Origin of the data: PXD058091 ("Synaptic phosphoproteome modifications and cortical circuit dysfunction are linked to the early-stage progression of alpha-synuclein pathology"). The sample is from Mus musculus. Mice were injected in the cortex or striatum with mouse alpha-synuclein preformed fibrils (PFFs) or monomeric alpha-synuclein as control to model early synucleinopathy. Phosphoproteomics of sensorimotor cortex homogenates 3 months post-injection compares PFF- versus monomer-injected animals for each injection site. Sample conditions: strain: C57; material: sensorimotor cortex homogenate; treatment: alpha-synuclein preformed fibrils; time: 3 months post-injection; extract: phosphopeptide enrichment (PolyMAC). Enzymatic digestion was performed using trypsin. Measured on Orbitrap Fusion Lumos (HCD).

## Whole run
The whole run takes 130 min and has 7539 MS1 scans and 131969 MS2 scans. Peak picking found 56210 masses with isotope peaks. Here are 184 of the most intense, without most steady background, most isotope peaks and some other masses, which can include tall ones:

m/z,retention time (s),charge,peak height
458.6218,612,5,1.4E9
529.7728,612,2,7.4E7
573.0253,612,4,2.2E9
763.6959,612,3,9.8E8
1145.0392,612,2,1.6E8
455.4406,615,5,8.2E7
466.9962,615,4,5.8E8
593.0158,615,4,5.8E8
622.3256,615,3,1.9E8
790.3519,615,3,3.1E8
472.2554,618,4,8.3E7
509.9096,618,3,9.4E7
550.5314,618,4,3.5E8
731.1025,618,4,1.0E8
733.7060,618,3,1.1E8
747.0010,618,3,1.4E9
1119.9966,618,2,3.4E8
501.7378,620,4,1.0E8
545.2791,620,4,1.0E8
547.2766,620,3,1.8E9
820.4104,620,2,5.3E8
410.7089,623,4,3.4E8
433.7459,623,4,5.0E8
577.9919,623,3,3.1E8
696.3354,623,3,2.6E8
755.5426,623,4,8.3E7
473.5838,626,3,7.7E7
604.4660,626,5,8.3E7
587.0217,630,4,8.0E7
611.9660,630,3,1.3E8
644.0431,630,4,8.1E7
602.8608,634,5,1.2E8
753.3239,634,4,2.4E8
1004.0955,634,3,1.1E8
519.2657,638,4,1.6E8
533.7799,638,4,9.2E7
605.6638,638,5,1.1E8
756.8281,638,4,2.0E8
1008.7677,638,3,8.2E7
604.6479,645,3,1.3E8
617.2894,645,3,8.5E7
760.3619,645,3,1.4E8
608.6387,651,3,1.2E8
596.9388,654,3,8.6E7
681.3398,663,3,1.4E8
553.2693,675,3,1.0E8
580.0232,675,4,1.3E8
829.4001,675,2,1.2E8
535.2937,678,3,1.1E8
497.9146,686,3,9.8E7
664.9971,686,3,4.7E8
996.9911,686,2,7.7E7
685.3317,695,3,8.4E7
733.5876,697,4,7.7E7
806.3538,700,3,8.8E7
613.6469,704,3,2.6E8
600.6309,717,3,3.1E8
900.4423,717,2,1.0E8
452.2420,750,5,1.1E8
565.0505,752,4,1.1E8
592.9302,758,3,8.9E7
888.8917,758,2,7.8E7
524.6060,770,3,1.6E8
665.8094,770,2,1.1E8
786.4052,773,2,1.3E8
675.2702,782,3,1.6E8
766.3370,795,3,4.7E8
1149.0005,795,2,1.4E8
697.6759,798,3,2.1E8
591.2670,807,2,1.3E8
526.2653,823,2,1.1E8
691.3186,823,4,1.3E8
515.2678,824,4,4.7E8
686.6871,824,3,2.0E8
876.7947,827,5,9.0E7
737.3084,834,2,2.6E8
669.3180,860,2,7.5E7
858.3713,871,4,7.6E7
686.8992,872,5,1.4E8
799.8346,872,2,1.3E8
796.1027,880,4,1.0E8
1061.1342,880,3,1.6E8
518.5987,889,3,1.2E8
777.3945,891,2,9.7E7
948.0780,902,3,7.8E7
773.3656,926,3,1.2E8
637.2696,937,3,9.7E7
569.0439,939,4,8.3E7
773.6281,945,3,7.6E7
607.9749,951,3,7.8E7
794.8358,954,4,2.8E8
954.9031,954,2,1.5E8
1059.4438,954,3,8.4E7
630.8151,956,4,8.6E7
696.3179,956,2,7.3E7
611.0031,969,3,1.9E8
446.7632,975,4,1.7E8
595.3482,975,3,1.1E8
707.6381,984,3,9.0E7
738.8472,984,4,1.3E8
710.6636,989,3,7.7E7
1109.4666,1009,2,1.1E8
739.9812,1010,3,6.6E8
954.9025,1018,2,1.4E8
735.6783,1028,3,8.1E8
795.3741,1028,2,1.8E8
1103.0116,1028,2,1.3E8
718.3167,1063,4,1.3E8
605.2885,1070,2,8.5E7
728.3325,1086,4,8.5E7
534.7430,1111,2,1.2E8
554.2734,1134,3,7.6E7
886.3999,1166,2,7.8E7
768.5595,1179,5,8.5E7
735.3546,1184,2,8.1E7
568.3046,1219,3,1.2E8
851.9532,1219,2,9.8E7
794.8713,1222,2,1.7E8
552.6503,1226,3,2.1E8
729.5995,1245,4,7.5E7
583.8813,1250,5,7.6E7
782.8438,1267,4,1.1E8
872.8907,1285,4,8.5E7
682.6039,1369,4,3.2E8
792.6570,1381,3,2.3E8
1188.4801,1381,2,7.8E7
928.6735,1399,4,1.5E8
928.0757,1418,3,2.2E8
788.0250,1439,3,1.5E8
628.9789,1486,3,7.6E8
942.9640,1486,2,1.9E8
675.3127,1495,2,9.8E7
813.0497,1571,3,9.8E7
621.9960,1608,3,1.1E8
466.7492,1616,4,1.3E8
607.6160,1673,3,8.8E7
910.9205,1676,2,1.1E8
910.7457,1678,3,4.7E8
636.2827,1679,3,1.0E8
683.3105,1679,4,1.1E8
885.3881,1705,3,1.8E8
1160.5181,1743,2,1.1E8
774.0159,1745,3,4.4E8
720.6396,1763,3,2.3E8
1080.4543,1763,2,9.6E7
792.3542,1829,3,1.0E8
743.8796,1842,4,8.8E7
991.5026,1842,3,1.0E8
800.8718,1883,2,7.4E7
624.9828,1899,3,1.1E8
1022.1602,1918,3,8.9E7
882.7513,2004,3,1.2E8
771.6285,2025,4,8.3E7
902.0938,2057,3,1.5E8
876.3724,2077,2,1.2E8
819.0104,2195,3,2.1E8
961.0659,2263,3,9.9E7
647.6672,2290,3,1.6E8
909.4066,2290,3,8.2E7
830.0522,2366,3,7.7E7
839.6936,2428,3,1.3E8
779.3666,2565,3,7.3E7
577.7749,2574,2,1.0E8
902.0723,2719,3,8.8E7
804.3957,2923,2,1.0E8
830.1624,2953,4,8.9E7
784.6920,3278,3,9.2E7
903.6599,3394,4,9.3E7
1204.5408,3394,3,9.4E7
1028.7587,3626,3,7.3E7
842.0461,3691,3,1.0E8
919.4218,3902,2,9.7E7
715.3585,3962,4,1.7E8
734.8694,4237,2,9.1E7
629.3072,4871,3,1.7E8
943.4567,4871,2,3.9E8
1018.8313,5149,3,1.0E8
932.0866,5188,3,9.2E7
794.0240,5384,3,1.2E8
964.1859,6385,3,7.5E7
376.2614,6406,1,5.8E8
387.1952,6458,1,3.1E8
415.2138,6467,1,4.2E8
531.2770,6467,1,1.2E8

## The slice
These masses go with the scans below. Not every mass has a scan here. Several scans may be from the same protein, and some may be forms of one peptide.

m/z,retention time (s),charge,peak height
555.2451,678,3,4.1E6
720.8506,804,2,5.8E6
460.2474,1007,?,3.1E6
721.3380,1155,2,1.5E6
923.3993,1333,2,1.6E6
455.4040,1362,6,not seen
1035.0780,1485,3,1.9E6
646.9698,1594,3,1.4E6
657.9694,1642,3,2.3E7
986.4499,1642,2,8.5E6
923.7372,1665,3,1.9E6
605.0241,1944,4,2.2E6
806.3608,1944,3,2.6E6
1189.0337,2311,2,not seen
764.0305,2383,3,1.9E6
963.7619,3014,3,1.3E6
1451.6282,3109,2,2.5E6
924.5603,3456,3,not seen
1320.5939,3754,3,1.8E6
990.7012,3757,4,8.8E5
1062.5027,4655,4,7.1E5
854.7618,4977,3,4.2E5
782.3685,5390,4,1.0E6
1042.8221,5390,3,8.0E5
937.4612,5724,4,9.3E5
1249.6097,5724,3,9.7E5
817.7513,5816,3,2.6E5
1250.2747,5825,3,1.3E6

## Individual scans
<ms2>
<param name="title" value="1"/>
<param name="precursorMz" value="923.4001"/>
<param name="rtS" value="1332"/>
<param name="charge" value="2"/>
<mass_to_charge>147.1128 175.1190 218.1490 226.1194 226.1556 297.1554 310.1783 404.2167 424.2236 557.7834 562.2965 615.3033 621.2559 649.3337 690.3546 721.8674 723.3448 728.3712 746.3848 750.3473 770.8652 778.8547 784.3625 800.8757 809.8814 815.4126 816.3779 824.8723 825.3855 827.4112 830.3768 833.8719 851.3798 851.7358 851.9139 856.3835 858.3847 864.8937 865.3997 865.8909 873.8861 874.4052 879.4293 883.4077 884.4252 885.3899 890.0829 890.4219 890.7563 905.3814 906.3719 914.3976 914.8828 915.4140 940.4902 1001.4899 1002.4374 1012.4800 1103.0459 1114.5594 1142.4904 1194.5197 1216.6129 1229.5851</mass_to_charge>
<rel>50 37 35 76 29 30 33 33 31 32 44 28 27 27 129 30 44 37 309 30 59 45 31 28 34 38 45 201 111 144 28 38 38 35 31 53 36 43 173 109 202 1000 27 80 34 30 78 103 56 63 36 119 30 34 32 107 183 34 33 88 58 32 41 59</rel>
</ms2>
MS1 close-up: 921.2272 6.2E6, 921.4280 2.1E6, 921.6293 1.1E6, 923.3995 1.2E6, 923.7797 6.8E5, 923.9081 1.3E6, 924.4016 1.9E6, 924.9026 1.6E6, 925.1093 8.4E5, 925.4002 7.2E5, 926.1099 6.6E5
Possible identities:
- SSQS(ph)FDSSLHGAGSGVSR (confidence 0.50)
- S(ph)SQSFDSSLHGAGSGVSR (confidence 0.35)
- SS(ph)QSFDSSLHGAGSGVSR (confidence 0.05)
Source protein: SLAIN motif-containing protein 1 (Slain1, Q68FF7)
Peaks accounted for (top candidate):
- y1, 175.1190
- y12++, 557.7834
- y6, 562.2965
- y8, 690.3546
- y15-H3PO4++, 723.3448
- y9, 827.4112
- p-H3PO4++, 874.4052
- p-NH3++, 914.8828
- y10, 940.4902
- y12, 1114.5594
- y13, 1229.5851

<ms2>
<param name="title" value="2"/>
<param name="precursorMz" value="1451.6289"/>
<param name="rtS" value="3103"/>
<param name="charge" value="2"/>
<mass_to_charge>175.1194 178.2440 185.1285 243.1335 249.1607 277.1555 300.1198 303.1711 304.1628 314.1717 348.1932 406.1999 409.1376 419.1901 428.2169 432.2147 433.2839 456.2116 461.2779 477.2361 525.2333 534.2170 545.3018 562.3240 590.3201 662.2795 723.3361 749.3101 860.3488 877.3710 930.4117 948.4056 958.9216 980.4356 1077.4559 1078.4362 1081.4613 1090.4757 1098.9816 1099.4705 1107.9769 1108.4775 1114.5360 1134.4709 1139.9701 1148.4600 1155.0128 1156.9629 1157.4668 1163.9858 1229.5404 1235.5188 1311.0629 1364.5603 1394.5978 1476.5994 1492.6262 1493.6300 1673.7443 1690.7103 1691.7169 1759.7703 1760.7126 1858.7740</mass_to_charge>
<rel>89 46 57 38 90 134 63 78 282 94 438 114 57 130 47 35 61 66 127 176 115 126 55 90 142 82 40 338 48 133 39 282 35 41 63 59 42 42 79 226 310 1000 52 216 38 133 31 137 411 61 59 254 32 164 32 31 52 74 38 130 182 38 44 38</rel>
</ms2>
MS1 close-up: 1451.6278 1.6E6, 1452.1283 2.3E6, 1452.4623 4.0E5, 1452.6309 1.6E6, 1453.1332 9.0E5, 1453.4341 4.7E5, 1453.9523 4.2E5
Possible identities:
- ALYLEPSDGVS(ph)PTQETGEAQSQDDER (confidence 0.80)
- ALYLEPS(ph)DGVSPTQETGEAQSQDDER (confidence 0.20)
Source protein: Myotubularin-related protein 5 (Sbf1, Q6ZPE2)
Peaks accounted for (top candidate):
- y1, 175.1194
- b2, 185.1285
- int. LE, 243.1335
- int. LY-CO, 249.1607
- int. LY, 277.1555
- int. PSD, 300.1198
- y2, 304.1628
- b3, 348.1932
- int. YLE, 406.1999
- y3, 419.1901
- a4, 433.2839
- int. PTQE, 456.2116
- b4, 461.2779
- y4, 534.2170
- a5, 562.3240
- b5, 590.3201
- y5, 662.2795
- y6, 749.3101
- y7-NH3, 860.3488
- y7, 877.3710
- y8, 948.4056
- y9, 1077.4559
- y21-H3PO4++, 1107.9769
- b11-H3PO4, 1114.5360
- y10, 1134.4709
- y21-NH3++, 1148.4600
- y21++, 1156.9629
- y11, 1235.5188
- y12, 1364.5603
- y13, 1492.6262
- y13 isotope, 1493.6300
- y15, 1690.7103
- y15 isotope, 1691.7169

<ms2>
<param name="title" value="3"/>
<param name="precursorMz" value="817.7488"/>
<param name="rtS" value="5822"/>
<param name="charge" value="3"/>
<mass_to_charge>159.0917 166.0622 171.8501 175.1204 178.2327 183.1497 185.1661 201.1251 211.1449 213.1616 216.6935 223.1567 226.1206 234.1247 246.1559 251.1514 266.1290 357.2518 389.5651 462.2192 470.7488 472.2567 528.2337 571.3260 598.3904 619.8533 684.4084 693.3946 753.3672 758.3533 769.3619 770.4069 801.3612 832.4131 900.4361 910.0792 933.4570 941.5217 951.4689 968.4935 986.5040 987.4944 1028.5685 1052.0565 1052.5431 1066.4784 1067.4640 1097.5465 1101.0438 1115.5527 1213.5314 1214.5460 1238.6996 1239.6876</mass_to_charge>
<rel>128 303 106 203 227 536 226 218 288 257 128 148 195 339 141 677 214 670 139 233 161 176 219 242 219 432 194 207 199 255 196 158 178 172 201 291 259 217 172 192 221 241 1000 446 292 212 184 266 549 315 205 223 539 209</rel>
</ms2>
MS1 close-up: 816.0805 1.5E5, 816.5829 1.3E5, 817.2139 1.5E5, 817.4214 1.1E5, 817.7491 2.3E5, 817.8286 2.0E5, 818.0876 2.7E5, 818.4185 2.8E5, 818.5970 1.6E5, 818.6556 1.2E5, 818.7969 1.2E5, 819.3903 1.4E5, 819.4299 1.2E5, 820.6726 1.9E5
Possible identities:
- VIST(ph)PPT(ph)PIFPISDDIGAIPIK (confidence 0.45)
- VIS(ph)T(ph)PPTPIFPISDDIGAIPIK (confidence 0.25)
- VIS(ph)TPPT(ph)PIFPISDDIGAIPIK (confidence 0.20)
Source protein: Receptor-type tyrosine-protein phosphatase zeta (Ptprz1, B9EKR1)
Peaks accounted for (top candidate):
- a2, 185.1661
- b2, 213.1616
- y3, 357.2518
- int. PISDD, 528.2337
- y11++, 571.3260
- y6, 598.3904
- y12++, 619.8533
- y13++, 693.3946
- b7-H3PO4, 758.3533
- y9, 941.5217
- b9-H3PO4, 968.4935
- y10, 1028.5685
- b9, 1066.4784
- b10-H3PO4, 1115.5527
- b10, 1213.5314
- y12, 1238.6996

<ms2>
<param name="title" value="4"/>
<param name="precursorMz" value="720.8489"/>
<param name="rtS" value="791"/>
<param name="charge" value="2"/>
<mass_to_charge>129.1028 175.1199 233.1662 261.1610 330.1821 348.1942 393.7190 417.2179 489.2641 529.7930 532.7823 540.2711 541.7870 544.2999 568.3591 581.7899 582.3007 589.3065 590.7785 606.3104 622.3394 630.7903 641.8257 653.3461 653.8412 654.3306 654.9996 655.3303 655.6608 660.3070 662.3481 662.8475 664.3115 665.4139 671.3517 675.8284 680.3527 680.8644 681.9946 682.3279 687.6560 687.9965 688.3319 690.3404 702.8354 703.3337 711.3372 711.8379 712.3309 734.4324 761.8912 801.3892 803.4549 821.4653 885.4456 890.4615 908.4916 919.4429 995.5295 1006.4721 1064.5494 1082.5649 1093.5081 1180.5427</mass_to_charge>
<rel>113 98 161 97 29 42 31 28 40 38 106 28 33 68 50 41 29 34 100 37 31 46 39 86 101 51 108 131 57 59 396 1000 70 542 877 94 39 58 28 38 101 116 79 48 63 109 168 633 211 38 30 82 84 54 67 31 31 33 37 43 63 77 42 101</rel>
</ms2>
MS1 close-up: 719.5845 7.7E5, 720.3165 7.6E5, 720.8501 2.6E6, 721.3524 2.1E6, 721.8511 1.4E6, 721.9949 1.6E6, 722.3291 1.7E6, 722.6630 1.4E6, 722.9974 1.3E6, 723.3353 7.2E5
Possible identities:
- LFSSSSS(ph)PPPAKR (confidence 0.80)
- LFSSSS(ph)SPPPAKR (confidence 0.10)
Source protein: C-Jun-amino-terminal kinase-interacting protein 3 (Mapk8ip3, Q9ESN9)
Peaks accounted for (top candidate):
- y1, 175.1199
- a2, 233.1662
- b2, 261.1610
- b3-H2O, 330.1821
- b3, 348.1942
- b4-H2O, 417.2179
- y11-H3PO4++, 541.7870
- y5, 568.3591
- y11++, 590.7785
- y12++, 664.3115
- y6, 665.4139
- p-NH3++, 712.3309
- y7-H3PO4, 734.4324
- y8-H3PO4, 821.4653
- y9-H3PO4, 908.4916
- y8, 919.4429
- y10-H3PO4, 995.5295
- y9, 1006.4721
- y11-H3PO4, 1082.5649
- y10, 1093.5081
- y11, 1180.5427

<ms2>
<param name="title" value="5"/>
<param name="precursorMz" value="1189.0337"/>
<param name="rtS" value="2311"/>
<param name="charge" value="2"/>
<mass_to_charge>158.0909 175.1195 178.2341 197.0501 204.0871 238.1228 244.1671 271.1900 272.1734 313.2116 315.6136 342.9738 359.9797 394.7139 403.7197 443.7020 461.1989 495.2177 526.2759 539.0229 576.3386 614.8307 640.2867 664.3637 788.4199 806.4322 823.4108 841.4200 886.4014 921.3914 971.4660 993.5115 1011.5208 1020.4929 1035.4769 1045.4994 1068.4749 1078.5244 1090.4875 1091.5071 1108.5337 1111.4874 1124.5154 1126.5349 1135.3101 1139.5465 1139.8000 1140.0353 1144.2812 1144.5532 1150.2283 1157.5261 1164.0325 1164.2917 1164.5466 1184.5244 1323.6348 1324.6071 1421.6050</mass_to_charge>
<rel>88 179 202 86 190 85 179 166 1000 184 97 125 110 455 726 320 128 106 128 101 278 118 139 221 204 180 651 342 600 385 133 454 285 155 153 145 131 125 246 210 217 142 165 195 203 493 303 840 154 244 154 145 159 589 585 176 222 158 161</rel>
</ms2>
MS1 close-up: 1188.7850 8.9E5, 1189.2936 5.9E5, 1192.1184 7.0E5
Possible identities: none found

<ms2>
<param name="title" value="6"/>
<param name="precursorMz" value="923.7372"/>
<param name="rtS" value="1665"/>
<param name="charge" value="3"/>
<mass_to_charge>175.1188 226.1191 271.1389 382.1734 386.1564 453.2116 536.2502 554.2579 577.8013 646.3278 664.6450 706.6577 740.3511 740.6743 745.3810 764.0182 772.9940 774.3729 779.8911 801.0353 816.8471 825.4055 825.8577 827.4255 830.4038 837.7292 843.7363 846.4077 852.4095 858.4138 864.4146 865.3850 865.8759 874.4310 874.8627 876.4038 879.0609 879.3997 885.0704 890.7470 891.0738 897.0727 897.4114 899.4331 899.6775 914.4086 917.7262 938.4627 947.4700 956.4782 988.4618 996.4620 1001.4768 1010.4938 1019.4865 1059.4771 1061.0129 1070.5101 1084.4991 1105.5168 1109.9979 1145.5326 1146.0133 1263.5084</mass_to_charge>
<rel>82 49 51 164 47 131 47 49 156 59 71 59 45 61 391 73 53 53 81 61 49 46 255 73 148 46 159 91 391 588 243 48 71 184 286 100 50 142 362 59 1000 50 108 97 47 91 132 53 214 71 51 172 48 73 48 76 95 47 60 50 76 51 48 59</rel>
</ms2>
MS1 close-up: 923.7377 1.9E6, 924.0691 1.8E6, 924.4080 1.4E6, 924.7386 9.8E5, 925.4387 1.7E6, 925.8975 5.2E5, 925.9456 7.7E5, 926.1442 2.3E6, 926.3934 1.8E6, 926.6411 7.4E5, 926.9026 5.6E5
Possible identities:
- (pyro)-QAAQATGS(ph)PHTS(ph)PTHGGGRPMPMPVR (confidence 0.90)
Source protein: Dystrobrevin (Dtnb, G3UXK0)
Peaks accounted for:
- y1, 175.1188
- a3, 226.1191
- int. AAQ, 271.1389
- b4, 382.1734
- b5, 453.2116
- b6-H2O, 536.2502
- b6, 554.2579
- y11++, 577.8013
- y12++, 646.3278
- y14++, 745.3810
- y15-H3PO4++, 779.8911
- y7, 827.4255
- y16-H3PO4++, 830.4038
- y16++, 879.3997
- p-H3PO4+++, 891.0738
- b10-H3PO4, 914.4086
- p-H2O+++, 917.7262
- y18-H3PO4++, 947.4700
- y18++, 996.4620
- y20-H3PO4++, 1059.4771
- y21-H3PO4++, 1109.9979
- y22-H3PO4++, 1145.5326

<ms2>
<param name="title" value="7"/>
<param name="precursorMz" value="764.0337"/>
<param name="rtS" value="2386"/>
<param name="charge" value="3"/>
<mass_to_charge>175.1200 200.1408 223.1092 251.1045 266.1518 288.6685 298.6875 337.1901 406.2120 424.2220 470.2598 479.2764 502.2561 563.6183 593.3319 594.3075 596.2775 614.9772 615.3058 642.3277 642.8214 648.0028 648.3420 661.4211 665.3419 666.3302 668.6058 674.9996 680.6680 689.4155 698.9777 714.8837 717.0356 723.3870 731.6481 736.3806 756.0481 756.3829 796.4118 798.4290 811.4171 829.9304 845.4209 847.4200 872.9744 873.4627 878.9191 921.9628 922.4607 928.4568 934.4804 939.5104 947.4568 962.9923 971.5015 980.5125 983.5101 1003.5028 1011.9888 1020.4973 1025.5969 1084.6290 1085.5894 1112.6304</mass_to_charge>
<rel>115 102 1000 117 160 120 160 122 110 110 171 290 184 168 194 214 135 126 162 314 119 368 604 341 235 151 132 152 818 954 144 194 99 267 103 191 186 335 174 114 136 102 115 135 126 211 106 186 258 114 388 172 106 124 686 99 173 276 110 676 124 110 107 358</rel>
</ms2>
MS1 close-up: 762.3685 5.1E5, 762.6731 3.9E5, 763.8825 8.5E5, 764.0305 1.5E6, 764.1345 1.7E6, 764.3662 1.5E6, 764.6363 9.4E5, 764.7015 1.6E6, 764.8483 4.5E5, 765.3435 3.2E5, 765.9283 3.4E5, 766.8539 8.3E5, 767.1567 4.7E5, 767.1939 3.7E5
Possible identities:
- SYPSVNIHYKS(ph)PTAAGFSQR (confidence 0.90)
Source protein: C-Jun-amino-terminal kinase-interacting protein 3 (Mapk8ip3, Q9ESN9)
Peaks accounted for:
- y1, 175.1200
- a2, 223.1092
- b2, 251.1045
- y10-H3PO4++, 502.2561
- y5, 594.3075
- y6, 665.3419
- y18+++, 680.6680
- y7, 736.3806
- y15-H3PO4++, 829.9304
- y15++, 878.9191
- y16++, 928.4568
- y9, 934.4804
- y18-H3PO4++, 971.5015
- y10-H3PO4, 1003.5028
- y18-NH3++, 1011.9888
- y18++, 1020.4973

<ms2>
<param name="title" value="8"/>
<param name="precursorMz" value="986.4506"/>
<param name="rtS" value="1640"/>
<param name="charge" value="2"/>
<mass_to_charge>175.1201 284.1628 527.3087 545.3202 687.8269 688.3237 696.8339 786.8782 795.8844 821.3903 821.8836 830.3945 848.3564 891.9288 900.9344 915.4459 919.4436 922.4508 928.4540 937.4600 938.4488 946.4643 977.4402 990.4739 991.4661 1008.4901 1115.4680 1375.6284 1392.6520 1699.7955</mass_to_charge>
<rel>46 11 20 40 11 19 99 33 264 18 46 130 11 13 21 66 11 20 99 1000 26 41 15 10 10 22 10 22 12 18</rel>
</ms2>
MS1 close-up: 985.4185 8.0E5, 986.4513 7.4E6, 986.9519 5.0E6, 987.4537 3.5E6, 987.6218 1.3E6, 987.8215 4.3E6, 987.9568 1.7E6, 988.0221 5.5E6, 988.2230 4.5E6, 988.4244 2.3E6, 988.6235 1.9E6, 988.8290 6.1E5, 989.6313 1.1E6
Possible identities:
- TLS(ph)PTPSAEGYQDVRDR (confidence 0.85)
- TLSPT(ph)PSAEGYQDVRDR (confidence 0.05)
Source protein: Actin-binding LIM protein 1 (Ablim1, Q8K4G5)
Peaks accounted for (top candidate):
- y1, 175.1201
- b3-H3PO4, 284.1628
- y4-H2O, 527.3087
- y4, 545.3202
- y12-H2O++, 687.8269
- y12-NH3++, 688.3237
- y12++, 696.8339
- y14-H2O++, 786.8782
- y14++, 795.8844
- y15-H3PO4++, 830.3945
- p-H3PO4++, 937.4600
- p-H2O++, 977.4402
- y8-H2O, 990.4739
- y8-NH3, 991.4661
- y8, 1008.4901
- y12-NH3, 1375.6284
- y12, 1392.6520
- b16-H3PO4, 1699.7955

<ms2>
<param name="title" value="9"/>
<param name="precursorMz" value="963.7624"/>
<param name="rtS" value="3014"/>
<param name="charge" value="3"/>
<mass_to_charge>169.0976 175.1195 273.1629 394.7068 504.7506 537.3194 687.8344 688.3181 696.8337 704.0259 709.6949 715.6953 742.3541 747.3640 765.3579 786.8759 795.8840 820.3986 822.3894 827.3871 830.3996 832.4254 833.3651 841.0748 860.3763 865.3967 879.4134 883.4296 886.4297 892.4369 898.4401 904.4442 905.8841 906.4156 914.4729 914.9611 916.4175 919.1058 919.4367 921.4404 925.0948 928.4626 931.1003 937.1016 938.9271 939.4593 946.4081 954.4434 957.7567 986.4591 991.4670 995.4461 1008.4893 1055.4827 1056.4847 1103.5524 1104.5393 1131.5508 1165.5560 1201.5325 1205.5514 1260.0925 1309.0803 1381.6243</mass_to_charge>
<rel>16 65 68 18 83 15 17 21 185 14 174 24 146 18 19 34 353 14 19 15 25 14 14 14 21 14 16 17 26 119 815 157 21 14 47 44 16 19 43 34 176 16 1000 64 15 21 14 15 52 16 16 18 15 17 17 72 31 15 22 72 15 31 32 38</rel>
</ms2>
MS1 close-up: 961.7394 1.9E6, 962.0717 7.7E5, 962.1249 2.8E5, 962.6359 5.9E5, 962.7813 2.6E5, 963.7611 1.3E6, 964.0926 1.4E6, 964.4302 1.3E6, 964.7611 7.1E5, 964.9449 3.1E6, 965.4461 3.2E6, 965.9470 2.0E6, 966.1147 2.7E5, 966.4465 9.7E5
Possible identities:
- (pyro)-QSLGES(ph)PRTLS(ph)PTPSAEGYQDVRDR (confidence 0.45)
- (pyro)-QS(ph)LGESPRTLS(ph)PTPSAEGYQDVRDR (confidence 0.40)
Source protein: Actin-binding LIM protein 1 (Ablim1, Q8K4G5)
Peaks accounted for (top candidate):
- y1, 175.1195
- y4++, 273.1629
- y6++, 394.7068
- y8++, 504.7506
- y12-H2O++, 687.8344
- y12-NH3++, 688.3181
- y12++, 696.8337
- y13++, 747.3640
- y14-H2O++, 786.8759
- y14++, 795.8840
- b8-H3PO4, 820.3986
- y15-H3PO4++, 830.3996
- b9-H3PO4, 921.4404
- p-H3PO4+++, 931.1003
- p-H2O+++, 957.7567
- y17++, 986.4591
- y8-NH3, 991.4670
- y8, 1008.4893
- b11-H3PO4, 1201.5325
- b24-H3PO4++, 1309.0803

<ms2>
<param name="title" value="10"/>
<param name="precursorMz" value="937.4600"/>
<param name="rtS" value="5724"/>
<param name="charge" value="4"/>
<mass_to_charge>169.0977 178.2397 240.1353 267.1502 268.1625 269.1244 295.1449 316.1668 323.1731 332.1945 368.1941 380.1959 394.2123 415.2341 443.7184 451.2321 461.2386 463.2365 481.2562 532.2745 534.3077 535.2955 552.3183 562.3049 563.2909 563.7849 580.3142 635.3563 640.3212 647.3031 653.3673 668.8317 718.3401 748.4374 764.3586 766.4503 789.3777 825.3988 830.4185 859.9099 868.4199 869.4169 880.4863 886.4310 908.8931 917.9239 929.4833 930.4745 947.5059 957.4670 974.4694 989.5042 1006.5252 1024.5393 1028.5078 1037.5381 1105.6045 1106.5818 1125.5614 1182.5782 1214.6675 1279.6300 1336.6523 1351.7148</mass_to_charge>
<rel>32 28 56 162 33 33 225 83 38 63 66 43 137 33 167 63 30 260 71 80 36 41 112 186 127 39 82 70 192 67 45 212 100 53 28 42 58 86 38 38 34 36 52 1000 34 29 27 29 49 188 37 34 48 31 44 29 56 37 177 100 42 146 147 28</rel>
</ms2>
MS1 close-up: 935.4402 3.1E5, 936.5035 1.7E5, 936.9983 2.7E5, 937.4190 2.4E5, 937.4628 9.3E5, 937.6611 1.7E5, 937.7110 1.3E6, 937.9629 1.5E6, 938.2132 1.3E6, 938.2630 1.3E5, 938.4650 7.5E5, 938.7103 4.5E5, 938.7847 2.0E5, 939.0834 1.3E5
Possible identities:
- FFVSVPGNVLATLNGSVLDS(ph)PSEGPGPAAPAADAEGQK (confidence 0.95)
Source protein: C-Jun-amino-terminal kinase-interacting protein 3 (Mapk8ip3, Q9ESN9)
Peaks accounted for:
- int. PA, 169.0977
- int. PAA, 240.1353
- a2, 267.1502
- int. PGN, 269.1244
- b2, 295.1449
- int. PGPA, 323.1731
- y3, 332.1945
- int. VPGN, 368.1941
- b3, 394.2123
- y9++, 443.7184
- y4, 461.2386
- b4-H2O, 463.2365
- y5, 532.2745
- a5, 552.3183
- b5-H2O, 562.3049
- y12++, 563.2909
- b5, 580.3142
- y14++, 640.3212
- y6, 647.3031
- y15++, 668.8317
- y7, 718.3401
- y8, 789.3777
- y18++, 825.3988
- b8-H2O, 830.4185
- y19-H3PO4++, 859.9099
- y9-H2O, 868.4199
- y9-H2O isotope, 869.4169
- y9, 886.4310
- y19++, 908.8931
- b9-H2O, 929.4833
- b9-NH3, 930.4745
- b9, 947.5059
- y10, 957.4670
- y11, 1028.5078
- y12, 1125.5614
- y13, 1182.5782
- b12-H2O, 1214.6675
- y14, 1279.6300
- y15, 1336.6523

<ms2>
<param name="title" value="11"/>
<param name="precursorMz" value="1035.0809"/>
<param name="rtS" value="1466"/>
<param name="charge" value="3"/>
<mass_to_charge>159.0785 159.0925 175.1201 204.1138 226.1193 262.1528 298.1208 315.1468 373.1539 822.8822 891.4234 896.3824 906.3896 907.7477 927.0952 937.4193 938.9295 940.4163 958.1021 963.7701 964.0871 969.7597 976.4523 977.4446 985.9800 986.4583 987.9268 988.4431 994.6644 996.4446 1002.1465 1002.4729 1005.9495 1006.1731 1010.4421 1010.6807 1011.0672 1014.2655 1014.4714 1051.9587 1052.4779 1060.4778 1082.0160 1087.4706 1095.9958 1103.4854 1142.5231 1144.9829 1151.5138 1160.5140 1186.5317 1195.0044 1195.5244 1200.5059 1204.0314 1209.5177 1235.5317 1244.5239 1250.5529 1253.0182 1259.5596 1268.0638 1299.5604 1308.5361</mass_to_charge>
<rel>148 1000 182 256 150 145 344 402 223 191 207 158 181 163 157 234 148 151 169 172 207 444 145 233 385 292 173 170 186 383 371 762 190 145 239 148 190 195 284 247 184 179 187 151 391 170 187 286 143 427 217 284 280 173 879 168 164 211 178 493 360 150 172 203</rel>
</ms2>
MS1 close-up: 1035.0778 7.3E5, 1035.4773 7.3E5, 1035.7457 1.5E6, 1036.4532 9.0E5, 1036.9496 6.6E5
Possible identities:
- GEWQSEAQDTMKTGS(ph)S(ph)TNNNEEEKSR (confidence 0.25)
- GEWQSEAQDTMKT(ph)GSS(ph)TNNNEEEKSR (confidence 0.15)
- GEWQSEAQDTMKT(ph)GS(ph)STNNNEEEKSR (confidence 0.10)
- GEWQSEAQDTMKTGSS(ph)T(ph)NNNEEEKSR (confidence 0.10)
Source protein: Gamma-aminobutyric acid type B receptor subunit 1 (Gabbr1, Q9WV18), if the peptide is right
Peaks accounted for (top candidate):
- a2, 159.0785
- immonium W, 159.0925
- y1, 175.1201
- y2, 262.1528
- b3, 373.1539
- y7, 891.4234
- y17-H3PO4++, 987.9268
- y8-NH3, 988.4431
- y20-H3PO4++, 1144.9829
- y21-H3PO4++, 1209.5177
- y22-H3PO4++, 1253.0182

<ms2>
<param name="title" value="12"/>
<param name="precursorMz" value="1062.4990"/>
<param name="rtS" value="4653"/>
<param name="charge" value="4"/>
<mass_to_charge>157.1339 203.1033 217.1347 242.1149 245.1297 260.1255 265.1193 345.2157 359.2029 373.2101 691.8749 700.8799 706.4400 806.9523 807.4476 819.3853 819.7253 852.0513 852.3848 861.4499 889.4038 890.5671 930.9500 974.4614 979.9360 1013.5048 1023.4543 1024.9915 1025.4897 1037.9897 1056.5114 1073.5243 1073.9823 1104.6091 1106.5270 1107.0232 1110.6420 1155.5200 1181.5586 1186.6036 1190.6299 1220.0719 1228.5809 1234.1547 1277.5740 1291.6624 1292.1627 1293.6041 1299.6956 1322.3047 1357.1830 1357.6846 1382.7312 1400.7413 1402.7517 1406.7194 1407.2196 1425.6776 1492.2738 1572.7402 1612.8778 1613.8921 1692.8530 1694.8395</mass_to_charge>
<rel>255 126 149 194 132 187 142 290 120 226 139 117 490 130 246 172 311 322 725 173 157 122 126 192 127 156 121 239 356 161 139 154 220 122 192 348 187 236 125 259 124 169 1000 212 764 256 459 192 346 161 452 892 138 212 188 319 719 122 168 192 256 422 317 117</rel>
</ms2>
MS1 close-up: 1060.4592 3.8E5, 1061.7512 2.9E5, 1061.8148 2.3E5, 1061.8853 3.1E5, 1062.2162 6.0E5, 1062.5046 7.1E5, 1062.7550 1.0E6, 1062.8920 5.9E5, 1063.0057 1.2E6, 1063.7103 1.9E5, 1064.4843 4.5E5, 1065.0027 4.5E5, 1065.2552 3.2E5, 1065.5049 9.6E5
Possible identities:
- AIYDIERPDLITYEPFYTSGYEDKQERQS(ph)LGESPR via the M+1 peak (confidence 0.65)
- AIYDIERPDLITYEPFYTSGYEDKQERQSLGES(ph)PR via the M+1 peak (confidence 0.25)
Source protein: Actin-binding LIM protein 1 (Ablim1, Q8K4G5)
Peaks accounted for (top candidate):
- a2, 157.1339
- y3, 359.2029
- b12-H2O++, 691.8749
- b12++, 700.8799
- y21+++, 852.0513
- y21+++ isotope, 852.3848
- b7, 861.4499
- y16-H3PO4++, 930.9500
- y17-H3PO4++, 974.4614
- y16++, 979.9360
- y17++, 1023.4543
- y18-H3PO4++, 1024.9915
- y18-H3PO4++ isotope, 1025.4897
- b9-NH3, 1056.5114
- b9, 1073.5243
- y18++, 1073.9823
- y19-H3PO4++, 1106.5270
- y19-H3PO4++ isotope, 1107.0232
- y19++, 1155.5200
- b10, 1186.6036
- y21-H3PO4++, 1228.5809
- y21++, 1277.5740
- b11, 1299.6956
- b12-H2O, 1382.7312
- b12, 1400.7413
- b14, 1692.8530

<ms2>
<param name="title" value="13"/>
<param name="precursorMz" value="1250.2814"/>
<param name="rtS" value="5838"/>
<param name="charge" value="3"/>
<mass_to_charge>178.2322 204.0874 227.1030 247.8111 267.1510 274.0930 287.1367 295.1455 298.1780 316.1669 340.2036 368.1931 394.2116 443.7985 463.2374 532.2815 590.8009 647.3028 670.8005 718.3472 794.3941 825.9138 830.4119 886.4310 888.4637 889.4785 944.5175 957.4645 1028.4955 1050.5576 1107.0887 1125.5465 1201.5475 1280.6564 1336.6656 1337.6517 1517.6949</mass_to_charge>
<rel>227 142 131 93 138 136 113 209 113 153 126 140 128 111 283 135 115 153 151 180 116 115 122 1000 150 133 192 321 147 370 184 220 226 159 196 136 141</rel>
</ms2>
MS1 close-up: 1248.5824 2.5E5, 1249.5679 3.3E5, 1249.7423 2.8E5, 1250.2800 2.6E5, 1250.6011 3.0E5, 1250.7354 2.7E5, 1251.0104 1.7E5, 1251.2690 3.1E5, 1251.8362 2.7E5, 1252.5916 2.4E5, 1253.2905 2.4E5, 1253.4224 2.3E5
Possible identities:
- FFVSVPGNVLATLNGSVLDS(ph)PSEGPGPAAPAADAEGQK via the M+2 peak (confidence 0.55)
- FFVS(ph)VPGNVLATLNGSVLDSPSEGPGPAAPAADAEGQK via the M+2 peak (confidence 0.10)
- FFVSVPGNVLATLNGS(ph)VLDSPSEGPGPAAPAADAEGQK via the M+2 peak (confidence 0.10)
- FFVSVPGNVLATLNGSVLDSPS(ph)EGPGPAAPAADAEGQK via the M+2 peak (confidence 0.05)
Source protein: C-Jun-amino-terminal kinase-interacting protein 3 (Mapk8ip3, Q9ESN9)
Peaks accounted for (top candidate):
- a2, 267.1510
- b2, 295.1455
- int. VPGN, 368.1931
- b3, 394.2116
- b4-H2O, 463.2374
- y5, 532.2815
- y6, 647.3028
- y7, 718.3472
- b8-H2O, 830.4119
- y9, 886.4310
- y10, 957.4645
- y11, 1028.4955
- y12, 1125.5465
- y25++, 1201.5475
- y15, 1336.6656

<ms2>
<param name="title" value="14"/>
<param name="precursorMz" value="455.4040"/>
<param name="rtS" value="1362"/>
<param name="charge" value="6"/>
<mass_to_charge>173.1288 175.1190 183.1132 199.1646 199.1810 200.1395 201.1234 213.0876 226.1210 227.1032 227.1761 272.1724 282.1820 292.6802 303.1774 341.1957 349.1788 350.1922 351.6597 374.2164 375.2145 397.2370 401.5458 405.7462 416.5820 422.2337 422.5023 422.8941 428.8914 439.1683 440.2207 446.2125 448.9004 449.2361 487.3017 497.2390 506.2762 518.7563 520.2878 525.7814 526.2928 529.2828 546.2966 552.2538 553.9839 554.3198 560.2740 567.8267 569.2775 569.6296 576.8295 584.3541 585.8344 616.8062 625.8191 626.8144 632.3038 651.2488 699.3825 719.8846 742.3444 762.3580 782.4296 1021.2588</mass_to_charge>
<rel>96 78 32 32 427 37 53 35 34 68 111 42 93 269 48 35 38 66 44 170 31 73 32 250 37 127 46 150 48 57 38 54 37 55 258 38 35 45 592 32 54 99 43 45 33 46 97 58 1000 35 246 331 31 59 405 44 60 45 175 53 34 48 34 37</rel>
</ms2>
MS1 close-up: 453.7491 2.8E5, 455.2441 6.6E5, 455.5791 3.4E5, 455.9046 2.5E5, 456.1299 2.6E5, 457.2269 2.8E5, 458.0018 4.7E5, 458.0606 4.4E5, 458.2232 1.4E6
Possible identities:
- VTVPEAQAKS(ph)PTAGDKDGPTLPSKPR (confidence 0.65)
- VTVPEAQAKSPT(ph)AGDKDGPTLPSKPR (confidence 0.15)
- VTVPEAQAKSPTAGDKDGPT(ph)LPSKPR (confidence 0.10)
Source protein: Sodium/potassium/calcium exchanger 2 (Slc24a2, Q8BUN9)
Peaks accounted for (top candidate):
- a2, 173.1288
- y1, 175.1190
- b2-H2O, 183.1132
- b2, 201.1234
- y2, 272.1724
- b3-H2O, 282.1820
- y5++, 292.6802
- y4, 487.3017
- int. PEAQA, 497.2390
- y10-NH3++, 525.7814
- b5, 526.2928
- y16+++, 546.2966
- y5, 584.3541
- y14++, 719.8846

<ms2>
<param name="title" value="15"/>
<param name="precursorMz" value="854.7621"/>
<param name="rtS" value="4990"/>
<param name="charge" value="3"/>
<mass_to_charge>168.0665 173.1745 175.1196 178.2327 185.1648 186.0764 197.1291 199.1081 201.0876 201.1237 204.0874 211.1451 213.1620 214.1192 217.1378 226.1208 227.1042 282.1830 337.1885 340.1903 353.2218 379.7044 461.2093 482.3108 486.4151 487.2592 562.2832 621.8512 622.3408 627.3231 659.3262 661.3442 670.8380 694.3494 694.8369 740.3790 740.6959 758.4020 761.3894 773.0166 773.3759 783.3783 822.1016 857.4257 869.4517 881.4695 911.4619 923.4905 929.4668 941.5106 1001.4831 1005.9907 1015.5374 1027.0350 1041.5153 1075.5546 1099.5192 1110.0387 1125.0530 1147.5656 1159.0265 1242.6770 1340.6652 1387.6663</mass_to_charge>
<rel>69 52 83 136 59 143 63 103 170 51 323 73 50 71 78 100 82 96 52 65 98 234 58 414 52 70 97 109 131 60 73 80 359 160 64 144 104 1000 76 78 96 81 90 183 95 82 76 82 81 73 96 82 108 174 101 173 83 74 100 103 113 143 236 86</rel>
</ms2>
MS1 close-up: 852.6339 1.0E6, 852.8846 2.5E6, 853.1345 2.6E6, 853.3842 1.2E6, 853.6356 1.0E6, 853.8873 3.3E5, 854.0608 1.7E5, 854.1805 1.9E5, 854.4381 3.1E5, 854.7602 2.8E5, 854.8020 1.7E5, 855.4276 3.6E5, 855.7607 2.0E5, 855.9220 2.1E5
Possible identities:
- AELPPPYTAIAS(ph)PGTSGIPVINC(cam)R via the M+1 peak (confidence 0.75)
- AELPPPYTAIASPGT(ph)SGIPVINC(cam)R via the M+1 peak (confidence 0.10)
Source protein: Type 2 phosphatidylinositol 4,5-bisphosphate 4-phosphatase (Pip4p2, Q9CZX7)
Peaks accounted for (top candidate):
- y1, 175.1196
- b2, 201.0876
- int. ELP, 340.1903
- y6++, 379.7044
- y4, 562.2832
- y12-NH3++, 627.3231
- y5, 661.3442
- y6, 758.4020
- b8, 869.4517
- y9, 1015.5374
- y20-H3PO4++, 1027.0350
- y21-H3PO4++, 1075.5546

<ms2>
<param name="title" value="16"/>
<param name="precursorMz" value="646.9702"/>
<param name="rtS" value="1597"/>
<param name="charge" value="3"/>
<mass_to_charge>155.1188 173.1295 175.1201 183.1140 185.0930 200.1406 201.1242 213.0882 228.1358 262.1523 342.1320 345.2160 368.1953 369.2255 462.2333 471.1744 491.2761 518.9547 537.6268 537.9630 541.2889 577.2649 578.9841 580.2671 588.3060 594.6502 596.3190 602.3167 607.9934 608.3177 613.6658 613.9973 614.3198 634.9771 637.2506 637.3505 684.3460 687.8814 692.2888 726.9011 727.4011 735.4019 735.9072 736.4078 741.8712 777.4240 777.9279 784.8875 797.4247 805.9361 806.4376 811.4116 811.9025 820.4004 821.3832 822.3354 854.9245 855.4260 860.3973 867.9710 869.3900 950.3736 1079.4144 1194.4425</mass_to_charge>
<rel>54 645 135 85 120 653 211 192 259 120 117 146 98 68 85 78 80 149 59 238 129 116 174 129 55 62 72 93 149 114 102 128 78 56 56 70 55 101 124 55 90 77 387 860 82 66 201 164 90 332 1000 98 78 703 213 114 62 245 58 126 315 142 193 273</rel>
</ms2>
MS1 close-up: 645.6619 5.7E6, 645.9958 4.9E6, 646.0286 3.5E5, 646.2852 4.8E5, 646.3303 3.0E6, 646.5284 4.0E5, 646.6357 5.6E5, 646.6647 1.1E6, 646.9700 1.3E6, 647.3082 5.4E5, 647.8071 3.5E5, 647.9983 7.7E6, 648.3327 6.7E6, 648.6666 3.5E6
Possible identities:
- TVAS(ph)DLQKC(cam)DSVEHLR via the M+1 peak (confidence 0.40)
Source protein: SH3 domain-binding protein 5-like (Sh3bp5l, Q99LH9), if the peptide is right
Peaks accounted for:
- a2, 173.1295
- y1, 175.1201
- b2-H2O, 183.1140
- b2, 201.1242
- y11-NH3++, 684.3460
- y13-H3PO4++, 784.8875
- y14-H3PO4++, 820.4004
- y7, 855.4260
- y14++, 869.3900

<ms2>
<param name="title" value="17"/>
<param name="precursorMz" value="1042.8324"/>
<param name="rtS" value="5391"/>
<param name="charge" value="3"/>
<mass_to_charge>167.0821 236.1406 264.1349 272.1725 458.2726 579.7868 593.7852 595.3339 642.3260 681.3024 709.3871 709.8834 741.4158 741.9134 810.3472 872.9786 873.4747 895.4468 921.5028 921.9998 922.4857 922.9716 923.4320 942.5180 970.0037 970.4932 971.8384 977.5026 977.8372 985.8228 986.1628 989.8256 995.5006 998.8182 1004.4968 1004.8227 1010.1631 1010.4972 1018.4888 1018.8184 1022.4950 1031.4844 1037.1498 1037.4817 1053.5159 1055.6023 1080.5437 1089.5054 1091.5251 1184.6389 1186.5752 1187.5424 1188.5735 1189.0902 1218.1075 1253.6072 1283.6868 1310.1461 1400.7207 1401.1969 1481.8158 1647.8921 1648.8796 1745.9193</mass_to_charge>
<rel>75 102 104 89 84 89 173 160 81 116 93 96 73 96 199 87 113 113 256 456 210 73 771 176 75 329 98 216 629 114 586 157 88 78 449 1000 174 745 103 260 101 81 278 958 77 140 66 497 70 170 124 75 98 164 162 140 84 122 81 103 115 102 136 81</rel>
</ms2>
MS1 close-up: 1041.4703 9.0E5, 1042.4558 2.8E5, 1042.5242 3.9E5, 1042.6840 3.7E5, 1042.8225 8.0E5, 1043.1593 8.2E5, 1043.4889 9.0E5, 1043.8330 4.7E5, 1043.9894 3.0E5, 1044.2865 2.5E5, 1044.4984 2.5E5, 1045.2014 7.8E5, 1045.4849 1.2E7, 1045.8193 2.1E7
Possible identities:
- FRDFDELPS(ph)PPPS(ph)PTVEISFLHSVPR (confidence 0.90)
Source protein: G-protein coupled receptor 165 (Gpr165, Q3V3A3)
Peaks accounted for:
- y2, 272.1725
- y4, 458.2726
- b10-H3PO4++, 593.7852
- y5, 595.3339
- b5, 681.3024
- y13++, 741.4158
- y13++ isotope, 741.9134
- b6, 810.3472
- y16-H3PO4++, 872.9786
- y16-H3PO4++ isotope, 873.4747
- y17-H3PO4++, 921.5028
- y17-H3PO4++ isotope, 921.9998
- b7, 923.4320
- y8, 942.5180
- y17++, 970.4932
- p-H3PO4+++, 1010.1631
- p-NH3+++, 1037.1498
- p-NH3+++ isotope, 1037.4817
- y19-H3PO4++, 1053.5159
- y9, 1055.6023
- b9-H3PO4, 1089.5054
- y10, 1184.6389
- y13, 1481.8158
- y15-H3PO4, 1647.8921

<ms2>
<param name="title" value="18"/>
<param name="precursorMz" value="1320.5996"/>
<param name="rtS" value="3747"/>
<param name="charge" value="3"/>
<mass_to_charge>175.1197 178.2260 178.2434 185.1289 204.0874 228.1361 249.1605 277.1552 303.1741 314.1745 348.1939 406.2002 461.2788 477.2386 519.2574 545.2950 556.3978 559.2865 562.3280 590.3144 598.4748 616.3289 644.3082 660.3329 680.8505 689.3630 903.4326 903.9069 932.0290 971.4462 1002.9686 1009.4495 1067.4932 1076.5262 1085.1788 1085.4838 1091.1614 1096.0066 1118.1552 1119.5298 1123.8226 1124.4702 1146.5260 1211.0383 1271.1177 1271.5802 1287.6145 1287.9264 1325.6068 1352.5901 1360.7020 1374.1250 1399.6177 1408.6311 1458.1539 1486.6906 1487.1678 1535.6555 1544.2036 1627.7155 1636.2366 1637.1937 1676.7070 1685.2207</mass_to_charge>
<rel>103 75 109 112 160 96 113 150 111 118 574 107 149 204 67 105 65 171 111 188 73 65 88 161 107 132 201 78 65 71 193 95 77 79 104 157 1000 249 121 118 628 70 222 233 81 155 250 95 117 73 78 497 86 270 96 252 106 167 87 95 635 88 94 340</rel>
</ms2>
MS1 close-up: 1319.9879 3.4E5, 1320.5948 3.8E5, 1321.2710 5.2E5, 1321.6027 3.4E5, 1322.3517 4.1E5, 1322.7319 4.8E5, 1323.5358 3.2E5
Possible identities:
- ALYLEPSDGVS(ph)PTQETGEAQSQDDERSALDVASEQR via the M+1 peak (confidence 0.99)
Source protein: Myotubularin-related protein 5 (Sbf1, Q6ZPE2)
Peaks accounted for:
- y1, 175.1197
- b2, 185.1289
- int. LY-CO, 249.1605
- int. LY, 277.1552
- y2, 303.1741
- b3, 348.1939
- int. YLE, 406.2002
- b4, 461.2788
- y4, 519.2574
- a5, 562.3280
- b5, 590.3144
- y11++, 616.3289
- y12++, 680.8505
- y6, 689.3630
- y16++, 903.4326
- y18++, 1002.9686
- y19++, 1067.4932
- y20++, 1096.0066
- y21++, 1146.5260
- y22++, 1211.0383
- p-H3PO4+++, 1287.6145
- y24++, 1325.6068
- y12, 1360.7020
- y25++, 1374.1250
- y26-H3PO4++, 1408.6311
- y27-H3PO4++, 1458.1539
- y28-H3PO4++, 1486.6906
- y28++, 1535.6555
- y29-H3PO4++, 1544.2036
- y30-H2O++, 1627.7155
- b31-H3PO4++, 1636.2366
- b31-NH3++, 1676.7070
- b31++, 1685.2207

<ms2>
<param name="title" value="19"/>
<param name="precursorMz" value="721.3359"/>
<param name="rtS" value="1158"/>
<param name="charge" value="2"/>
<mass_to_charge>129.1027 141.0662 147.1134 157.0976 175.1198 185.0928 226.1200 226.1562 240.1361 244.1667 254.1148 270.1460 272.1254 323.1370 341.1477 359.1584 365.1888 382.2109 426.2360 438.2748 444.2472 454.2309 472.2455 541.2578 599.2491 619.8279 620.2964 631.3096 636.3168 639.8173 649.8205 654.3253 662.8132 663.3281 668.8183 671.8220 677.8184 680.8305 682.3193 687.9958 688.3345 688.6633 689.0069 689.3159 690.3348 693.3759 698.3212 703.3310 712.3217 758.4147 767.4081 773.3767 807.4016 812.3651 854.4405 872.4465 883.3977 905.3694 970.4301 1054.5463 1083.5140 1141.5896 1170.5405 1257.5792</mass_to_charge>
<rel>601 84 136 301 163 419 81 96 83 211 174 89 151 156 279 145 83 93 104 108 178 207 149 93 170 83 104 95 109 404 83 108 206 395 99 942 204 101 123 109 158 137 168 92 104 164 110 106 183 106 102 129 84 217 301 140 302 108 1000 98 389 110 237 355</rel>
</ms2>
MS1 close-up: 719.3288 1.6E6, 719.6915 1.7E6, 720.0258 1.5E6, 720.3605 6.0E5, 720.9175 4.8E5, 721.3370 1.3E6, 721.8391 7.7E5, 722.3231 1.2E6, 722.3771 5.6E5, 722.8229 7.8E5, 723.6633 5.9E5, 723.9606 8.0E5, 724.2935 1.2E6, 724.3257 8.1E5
Possible identities:
- SPSSLSANVTSS(ph)PK (confidence 0.85)
- SPSSLSANVTS(ph)SPK (confidence 0.10)
Source protein: Ubiquitin carboxyl-terminal hydrolase 32 (Usp32, F8VPZ3)
Peaks accounted for (top candidate):
- y1-H2O, 129.1027
- y1, 147.1134
- a2, 157.0976
- b2, 185.0928
- y2-H2O, 226.1562
- y2, 244.1667
- b3-H2O, 254.1148
- b3, 272.1254
- b4-H2O, 341.1477
- b4, 359.1584
- a5, 444.2472
- b5-H2O, 454.2309
- b5, 472.2455
- b6-H2O, 541.2578
- y5, 599.2491
- y13-H2O++, 668.8183
- y13++, 677.8184
- y6, 698.3212
- y7, 812.3651
- y9-H3PO4, 872.4465
- y8, 883.3977
- y9, 970.4301
- y10, 1083.5140
- y11, 1170.5405
- y12, 1257.5792

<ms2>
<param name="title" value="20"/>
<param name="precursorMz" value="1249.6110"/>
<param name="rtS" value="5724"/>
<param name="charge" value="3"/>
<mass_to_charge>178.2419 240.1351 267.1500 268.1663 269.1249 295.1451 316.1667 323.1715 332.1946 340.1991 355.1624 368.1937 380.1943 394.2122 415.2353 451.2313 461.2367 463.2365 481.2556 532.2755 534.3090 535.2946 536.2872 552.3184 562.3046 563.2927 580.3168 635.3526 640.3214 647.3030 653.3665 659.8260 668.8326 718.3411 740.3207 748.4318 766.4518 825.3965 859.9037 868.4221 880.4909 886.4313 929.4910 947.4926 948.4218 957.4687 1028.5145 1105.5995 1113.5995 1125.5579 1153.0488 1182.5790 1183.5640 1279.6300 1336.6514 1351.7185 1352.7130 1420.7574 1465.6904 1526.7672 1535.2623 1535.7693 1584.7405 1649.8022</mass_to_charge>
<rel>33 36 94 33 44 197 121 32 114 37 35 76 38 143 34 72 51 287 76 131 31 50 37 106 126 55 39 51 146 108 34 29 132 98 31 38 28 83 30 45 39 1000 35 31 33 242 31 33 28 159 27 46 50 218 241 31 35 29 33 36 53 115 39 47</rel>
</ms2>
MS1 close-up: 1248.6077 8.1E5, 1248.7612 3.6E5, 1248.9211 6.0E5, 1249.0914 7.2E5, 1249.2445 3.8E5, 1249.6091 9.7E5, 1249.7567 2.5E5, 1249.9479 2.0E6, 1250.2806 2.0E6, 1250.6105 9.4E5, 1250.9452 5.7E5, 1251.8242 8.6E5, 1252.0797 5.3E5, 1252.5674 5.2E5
The same neutral mass as scan 10, in a different charge state and at about the same time. Shared peaks include that scan's y11, y12, y13, y14, y14++, y15, y15++ and y18++.
Possible identities:
- FFVSVPGNVLATLNGSVLDS(ph)PSEGPGPAAPAADAEGQK (confidence 0.85)
- FFVSVPGNVLATLNGS(ph)VLDSPSEGPGPAAPAADAEGQK (confidence 0.10)
Source protein: C-Jun-amino-terminal kinase-interacting protein 3 (Mapk8ip3, Q9ESN9)
Peaks accounted for (top candidate):
- int. PAA, 240.1351
- a2, 267.1500
- int. PGN, 269.1249
- b2, 295.1451
- int. PGPA, 323.1715
- y3, 332.1946
- int. PAAD, 355.1624
- int. VPGN, 368.1937
- b3, 394.2122
- y4, 461.2367
- b4-H2O, 463.2365
- y5, 532.2755
- a5, 552.3184
- b5-H2O, 562.3046
- b5, 580.3168
- y14++, 640.3214
- y6, 647.3030
- y15-H2O++, 659.8260
- y15++, 668.8326
- y7, 718.3411
- y18++, 825.3965
- y19-H3PO4++, 859.9037
- y9-H2O, 868.4221
- y9, 886.4313
- b9-H2O, 929.4910
- y10, 957.4687
- y11, 1028.5145
- y12, 1125.5579
- y13, 1182.5790
- y14, 1279.6300
- y15, 1336.6514
- y16, 1465.6904
- y33-H3PO4++, 1535.2623
- y33-H3PO4++ isotope, 1535.7693

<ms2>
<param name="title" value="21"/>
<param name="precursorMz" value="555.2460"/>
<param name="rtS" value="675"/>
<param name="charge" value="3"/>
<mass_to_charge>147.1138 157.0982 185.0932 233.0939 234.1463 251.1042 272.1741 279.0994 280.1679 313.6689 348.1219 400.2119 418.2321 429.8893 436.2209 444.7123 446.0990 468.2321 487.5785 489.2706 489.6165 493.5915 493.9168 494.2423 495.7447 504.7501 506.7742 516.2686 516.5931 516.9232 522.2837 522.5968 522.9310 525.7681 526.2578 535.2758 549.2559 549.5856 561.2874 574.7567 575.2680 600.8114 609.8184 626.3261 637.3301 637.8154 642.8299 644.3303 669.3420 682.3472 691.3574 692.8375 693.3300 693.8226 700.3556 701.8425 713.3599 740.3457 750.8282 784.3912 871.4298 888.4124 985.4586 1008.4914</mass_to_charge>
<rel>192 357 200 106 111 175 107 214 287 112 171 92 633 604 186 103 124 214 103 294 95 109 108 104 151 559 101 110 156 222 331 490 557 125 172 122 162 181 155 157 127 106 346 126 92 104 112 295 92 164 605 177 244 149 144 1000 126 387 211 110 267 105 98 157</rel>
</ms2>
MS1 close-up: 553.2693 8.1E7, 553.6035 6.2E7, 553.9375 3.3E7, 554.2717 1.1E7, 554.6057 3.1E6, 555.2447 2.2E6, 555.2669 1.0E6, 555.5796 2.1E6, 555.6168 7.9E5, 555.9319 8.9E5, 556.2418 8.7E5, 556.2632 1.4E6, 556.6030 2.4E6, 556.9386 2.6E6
Possible identities:
- YDS(ph)PLHSASHAPSSK (confidence 0.99)
Source protein: Actin-binding LIM protein 1 (Ablim1, Q8K4G5)
Peaks accounted for:
- y1, 147.1138
- int. PS-CO, 157.0982
- int. PS, 185.0932
- y2, 234.1463
- a2, 251.1042
- b2, 279.0994
- y6++, 313.6689
- b3-H3PO4, 348.1219
- y4, 418.2321
- y9++, 436.2209
- b3, 446.0990
- y5, 489.2706
- y10-H2O++, 495.7447
- y10++, 504.7501
- y11++, 561.2874
- b11-H3PO4++, 574.7567
- y12-H2O++, 600.8114
- y12++, 609.8184
- y6, 626.3261
- y13-H3PO4++, 644.3303
- y14-H3PO4++, 701.8425
- y7, 713.3599
- y14++, 750.8282
- y8, 784.3912
- y9, 871.4298
- y10, 1008.4914

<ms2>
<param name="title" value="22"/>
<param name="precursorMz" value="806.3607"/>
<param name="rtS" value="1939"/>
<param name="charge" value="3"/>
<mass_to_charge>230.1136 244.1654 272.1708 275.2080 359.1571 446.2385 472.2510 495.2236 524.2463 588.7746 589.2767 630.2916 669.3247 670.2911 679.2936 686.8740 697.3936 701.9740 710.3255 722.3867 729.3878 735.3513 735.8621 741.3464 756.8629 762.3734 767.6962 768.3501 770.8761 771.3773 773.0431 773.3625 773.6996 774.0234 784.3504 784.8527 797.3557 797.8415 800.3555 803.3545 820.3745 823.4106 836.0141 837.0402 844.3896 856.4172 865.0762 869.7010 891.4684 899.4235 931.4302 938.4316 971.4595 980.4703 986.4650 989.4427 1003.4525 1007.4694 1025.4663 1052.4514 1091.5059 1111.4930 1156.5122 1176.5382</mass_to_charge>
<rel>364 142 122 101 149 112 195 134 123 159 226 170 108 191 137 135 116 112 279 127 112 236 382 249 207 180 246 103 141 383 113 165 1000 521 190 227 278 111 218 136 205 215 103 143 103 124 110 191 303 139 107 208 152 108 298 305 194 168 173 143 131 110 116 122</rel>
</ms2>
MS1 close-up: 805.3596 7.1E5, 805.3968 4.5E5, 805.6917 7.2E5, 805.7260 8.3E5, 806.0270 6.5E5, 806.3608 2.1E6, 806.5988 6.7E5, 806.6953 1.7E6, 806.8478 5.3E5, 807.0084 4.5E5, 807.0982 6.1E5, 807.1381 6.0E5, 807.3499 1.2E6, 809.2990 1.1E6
Possible identities:
- HGTDLWIDSMNSAPSHS(ph)PEKK (confidence 0.90)
- HGTDLWIDSMNSAPS(ph)HSPEKK (confidence 0.10)
Source protein: ADP-ribosylation factor GTPase-activating protein 2 (Arfgap2, Q99K28)
Peaks accounted for (top candidate):
- y2, 275.2080
- y8-H3PO4++, 446.2385
- y8++, 495.2236
- b5, 524.2463
- b12-H2O++, 670.2911
- b12++, 679.2936
- b6, 710.3255
- p-H3PO4+++, 773.6996
- y14++, 797.8415
- p-H2O+++, 800.3555
- b7, 823.4106
- y8-H3PO4, 891.4684
- b8, 938.4316
- y8, 989.4427
- b9-H2O, 1007.4694
- b9, 1025.4663
- y18-H2O++, 1052.4514
- y20-H3PO4++, 1091.5059
- b10, 1156.5122

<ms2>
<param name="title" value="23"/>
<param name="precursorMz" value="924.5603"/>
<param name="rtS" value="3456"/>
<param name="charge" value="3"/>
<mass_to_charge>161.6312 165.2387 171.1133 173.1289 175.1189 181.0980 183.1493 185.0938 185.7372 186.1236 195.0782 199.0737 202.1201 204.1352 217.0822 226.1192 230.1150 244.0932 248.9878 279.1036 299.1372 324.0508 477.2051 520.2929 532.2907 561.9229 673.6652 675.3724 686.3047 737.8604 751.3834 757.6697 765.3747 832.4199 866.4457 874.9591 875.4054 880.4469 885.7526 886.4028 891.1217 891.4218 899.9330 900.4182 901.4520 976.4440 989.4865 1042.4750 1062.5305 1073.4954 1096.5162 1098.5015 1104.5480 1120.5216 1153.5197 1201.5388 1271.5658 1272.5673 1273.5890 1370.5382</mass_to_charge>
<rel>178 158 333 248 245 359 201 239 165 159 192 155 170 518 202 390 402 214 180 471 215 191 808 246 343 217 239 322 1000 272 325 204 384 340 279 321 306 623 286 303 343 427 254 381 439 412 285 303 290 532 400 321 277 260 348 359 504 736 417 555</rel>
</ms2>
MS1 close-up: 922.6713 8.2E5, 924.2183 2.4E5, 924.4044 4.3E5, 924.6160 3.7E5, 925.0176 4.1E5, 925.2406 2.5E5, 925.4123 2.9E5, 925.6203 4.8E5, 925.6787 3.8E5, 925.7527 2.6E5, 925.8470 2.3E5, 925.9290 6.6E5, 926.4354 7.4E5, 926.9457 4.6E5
Possible identities: unassigned

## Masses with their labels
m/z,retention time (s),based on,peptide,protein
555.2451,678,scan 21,YDS(ph)PLHSASHAPSSK,Ablim1
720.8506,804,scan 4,LFSSSSS(ph)PPPAKR (site uncertain),Mapk8ip3
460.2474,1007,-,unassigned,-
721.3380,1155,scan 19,SPSSLSANVTSS(ph)PK (site uncertain),Usp32
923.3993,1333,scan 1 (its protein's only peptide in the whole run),SSQS(ph)FDSSLHGAGSGVSR (site uncertain),Slain1 (rests on one peptide)
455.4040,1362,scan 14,VTVPEAQAKS(ph)PTAGDKDGPTLPSKPR (site uncertain),Slc24a2
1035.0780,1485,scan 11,GEWQSEAQDTMKTGS(ph)S(ph)TNNNEEEKSR (only a guess),"Gabbr1, if the peptide is right"
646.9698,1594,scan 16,TVAS(ph)DLQKC(cam)DSVEHLR via the M+1 peak (only a guess),"Sh3bp5l, if the peptide is right"
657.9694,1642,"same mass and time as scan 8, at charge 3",TLS(ph)PTPSAEGYQDVRDR (site uncertain),Ablim1
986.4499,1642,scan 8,TLS(ph)PTPSAEGYQDVRDR (site uncertain),Ablim1
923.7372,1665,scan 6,(pyro)-QAAQATGS(ph)PHTS(ph)PTHGGGRPMPMPVR,Dtnb
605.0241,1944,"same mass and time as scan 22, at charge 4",HGTDLWIDSMNSAPSHS(ph)PEKK (site uncertain),Arfgap2
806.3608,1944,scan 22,HGTDLWIDSMNSAPSHS(ph)PEKK (site uncertain),Arfgap2
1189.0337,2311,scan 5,unassigned,-
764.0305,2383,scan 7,SYPSVNIHYKS(ph)PTAAGFSQR,Mapk8ip3
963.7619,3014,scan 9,(pyro)-QSLGES(ph)PRTLS(ph)PTPSAEGYQDVRDR (site uncertain),Ablim1
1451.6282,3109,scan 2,ALYLEPSDGVS(ph)PTQETGEAQSQDDER (site uncertain),Sbf1
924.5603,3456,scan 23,unassigned,-
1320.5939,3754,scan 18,ALYLEPSDGVS(ph)PTQETGEAQSQDDERSALDVASEQR via the M+1 peak,Sbf1
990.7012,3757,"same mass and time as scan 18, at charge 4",ALYLEPSDGVS(ph)PTQETGEAQSQDDERSALDVASEQR via the M+1 peak,Sbf1
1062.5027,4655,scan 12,AIYDIERPDLITYEPFYTSGYEDKQERQS(ph)LGESPR via the M+1 peak (site uncertain),Ablim1
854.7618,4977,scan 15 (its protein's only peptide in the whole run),AELPPPYTAIAS(ph)PGTSGIPVINC(cam)R via the M+1 peak (site uncertain),Pip4p2 (rests on one peptide)
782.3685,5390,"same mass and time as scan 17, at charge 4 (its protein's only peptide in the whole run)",FRDFDELPS(ph)PPPS(ph)PTVEISFLHSVPR,Gpr165 (rests on one peptide)
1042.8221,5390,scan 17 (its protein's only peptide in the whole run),FRDFDELPS(ph)PPPS(ph)PTVEISFLHSVPR,Gpr165 (rests on one peptide)
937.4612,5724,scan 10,FFVSVPGNVLATLNGSVLDS(ph)PSEGPGPAAPAADAEGQK,Mapk8ip3
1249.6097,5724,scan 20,FFVSVPGNVLATLNGSVLDS(ph)PSEGPGPAAPAADAEGQK (site uncertain),Mapk8ip3
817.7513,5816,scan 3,VIST(ph)PPT(ph)PIFPISDDIGAIPIK (site uncertain),Ptprz1
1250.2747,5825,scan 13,FFVSVPGNVLATLNGSVLDS(ph)PSEGPGPAAPAADAEGQK via the M+2 peak (site uncertain),Mapk8ip3

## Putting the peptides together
- Scans 2 and 18: 2 peptides of Myotubularin-related protein 5 (Sbf1, Q6ZPE2). These scans cover residues 696-731 of its 1867 residues.
- Scans 4, 7, 10, 13 and 20: 3 peptides of C-Jun-amino-terminal kinase-interacting protein 3 (Mapk8ip3, Q9ESN9). These scans cover residues 580-612 and 1242-1279 of its 1337 residues.
- Scans 8, 9, 12 and 21: 4 peptides of Actin-binding LIM protein 1 (Ablim1, Q8K4G5). These scans cover residues 438-489 and 721-735 of its 861 residues.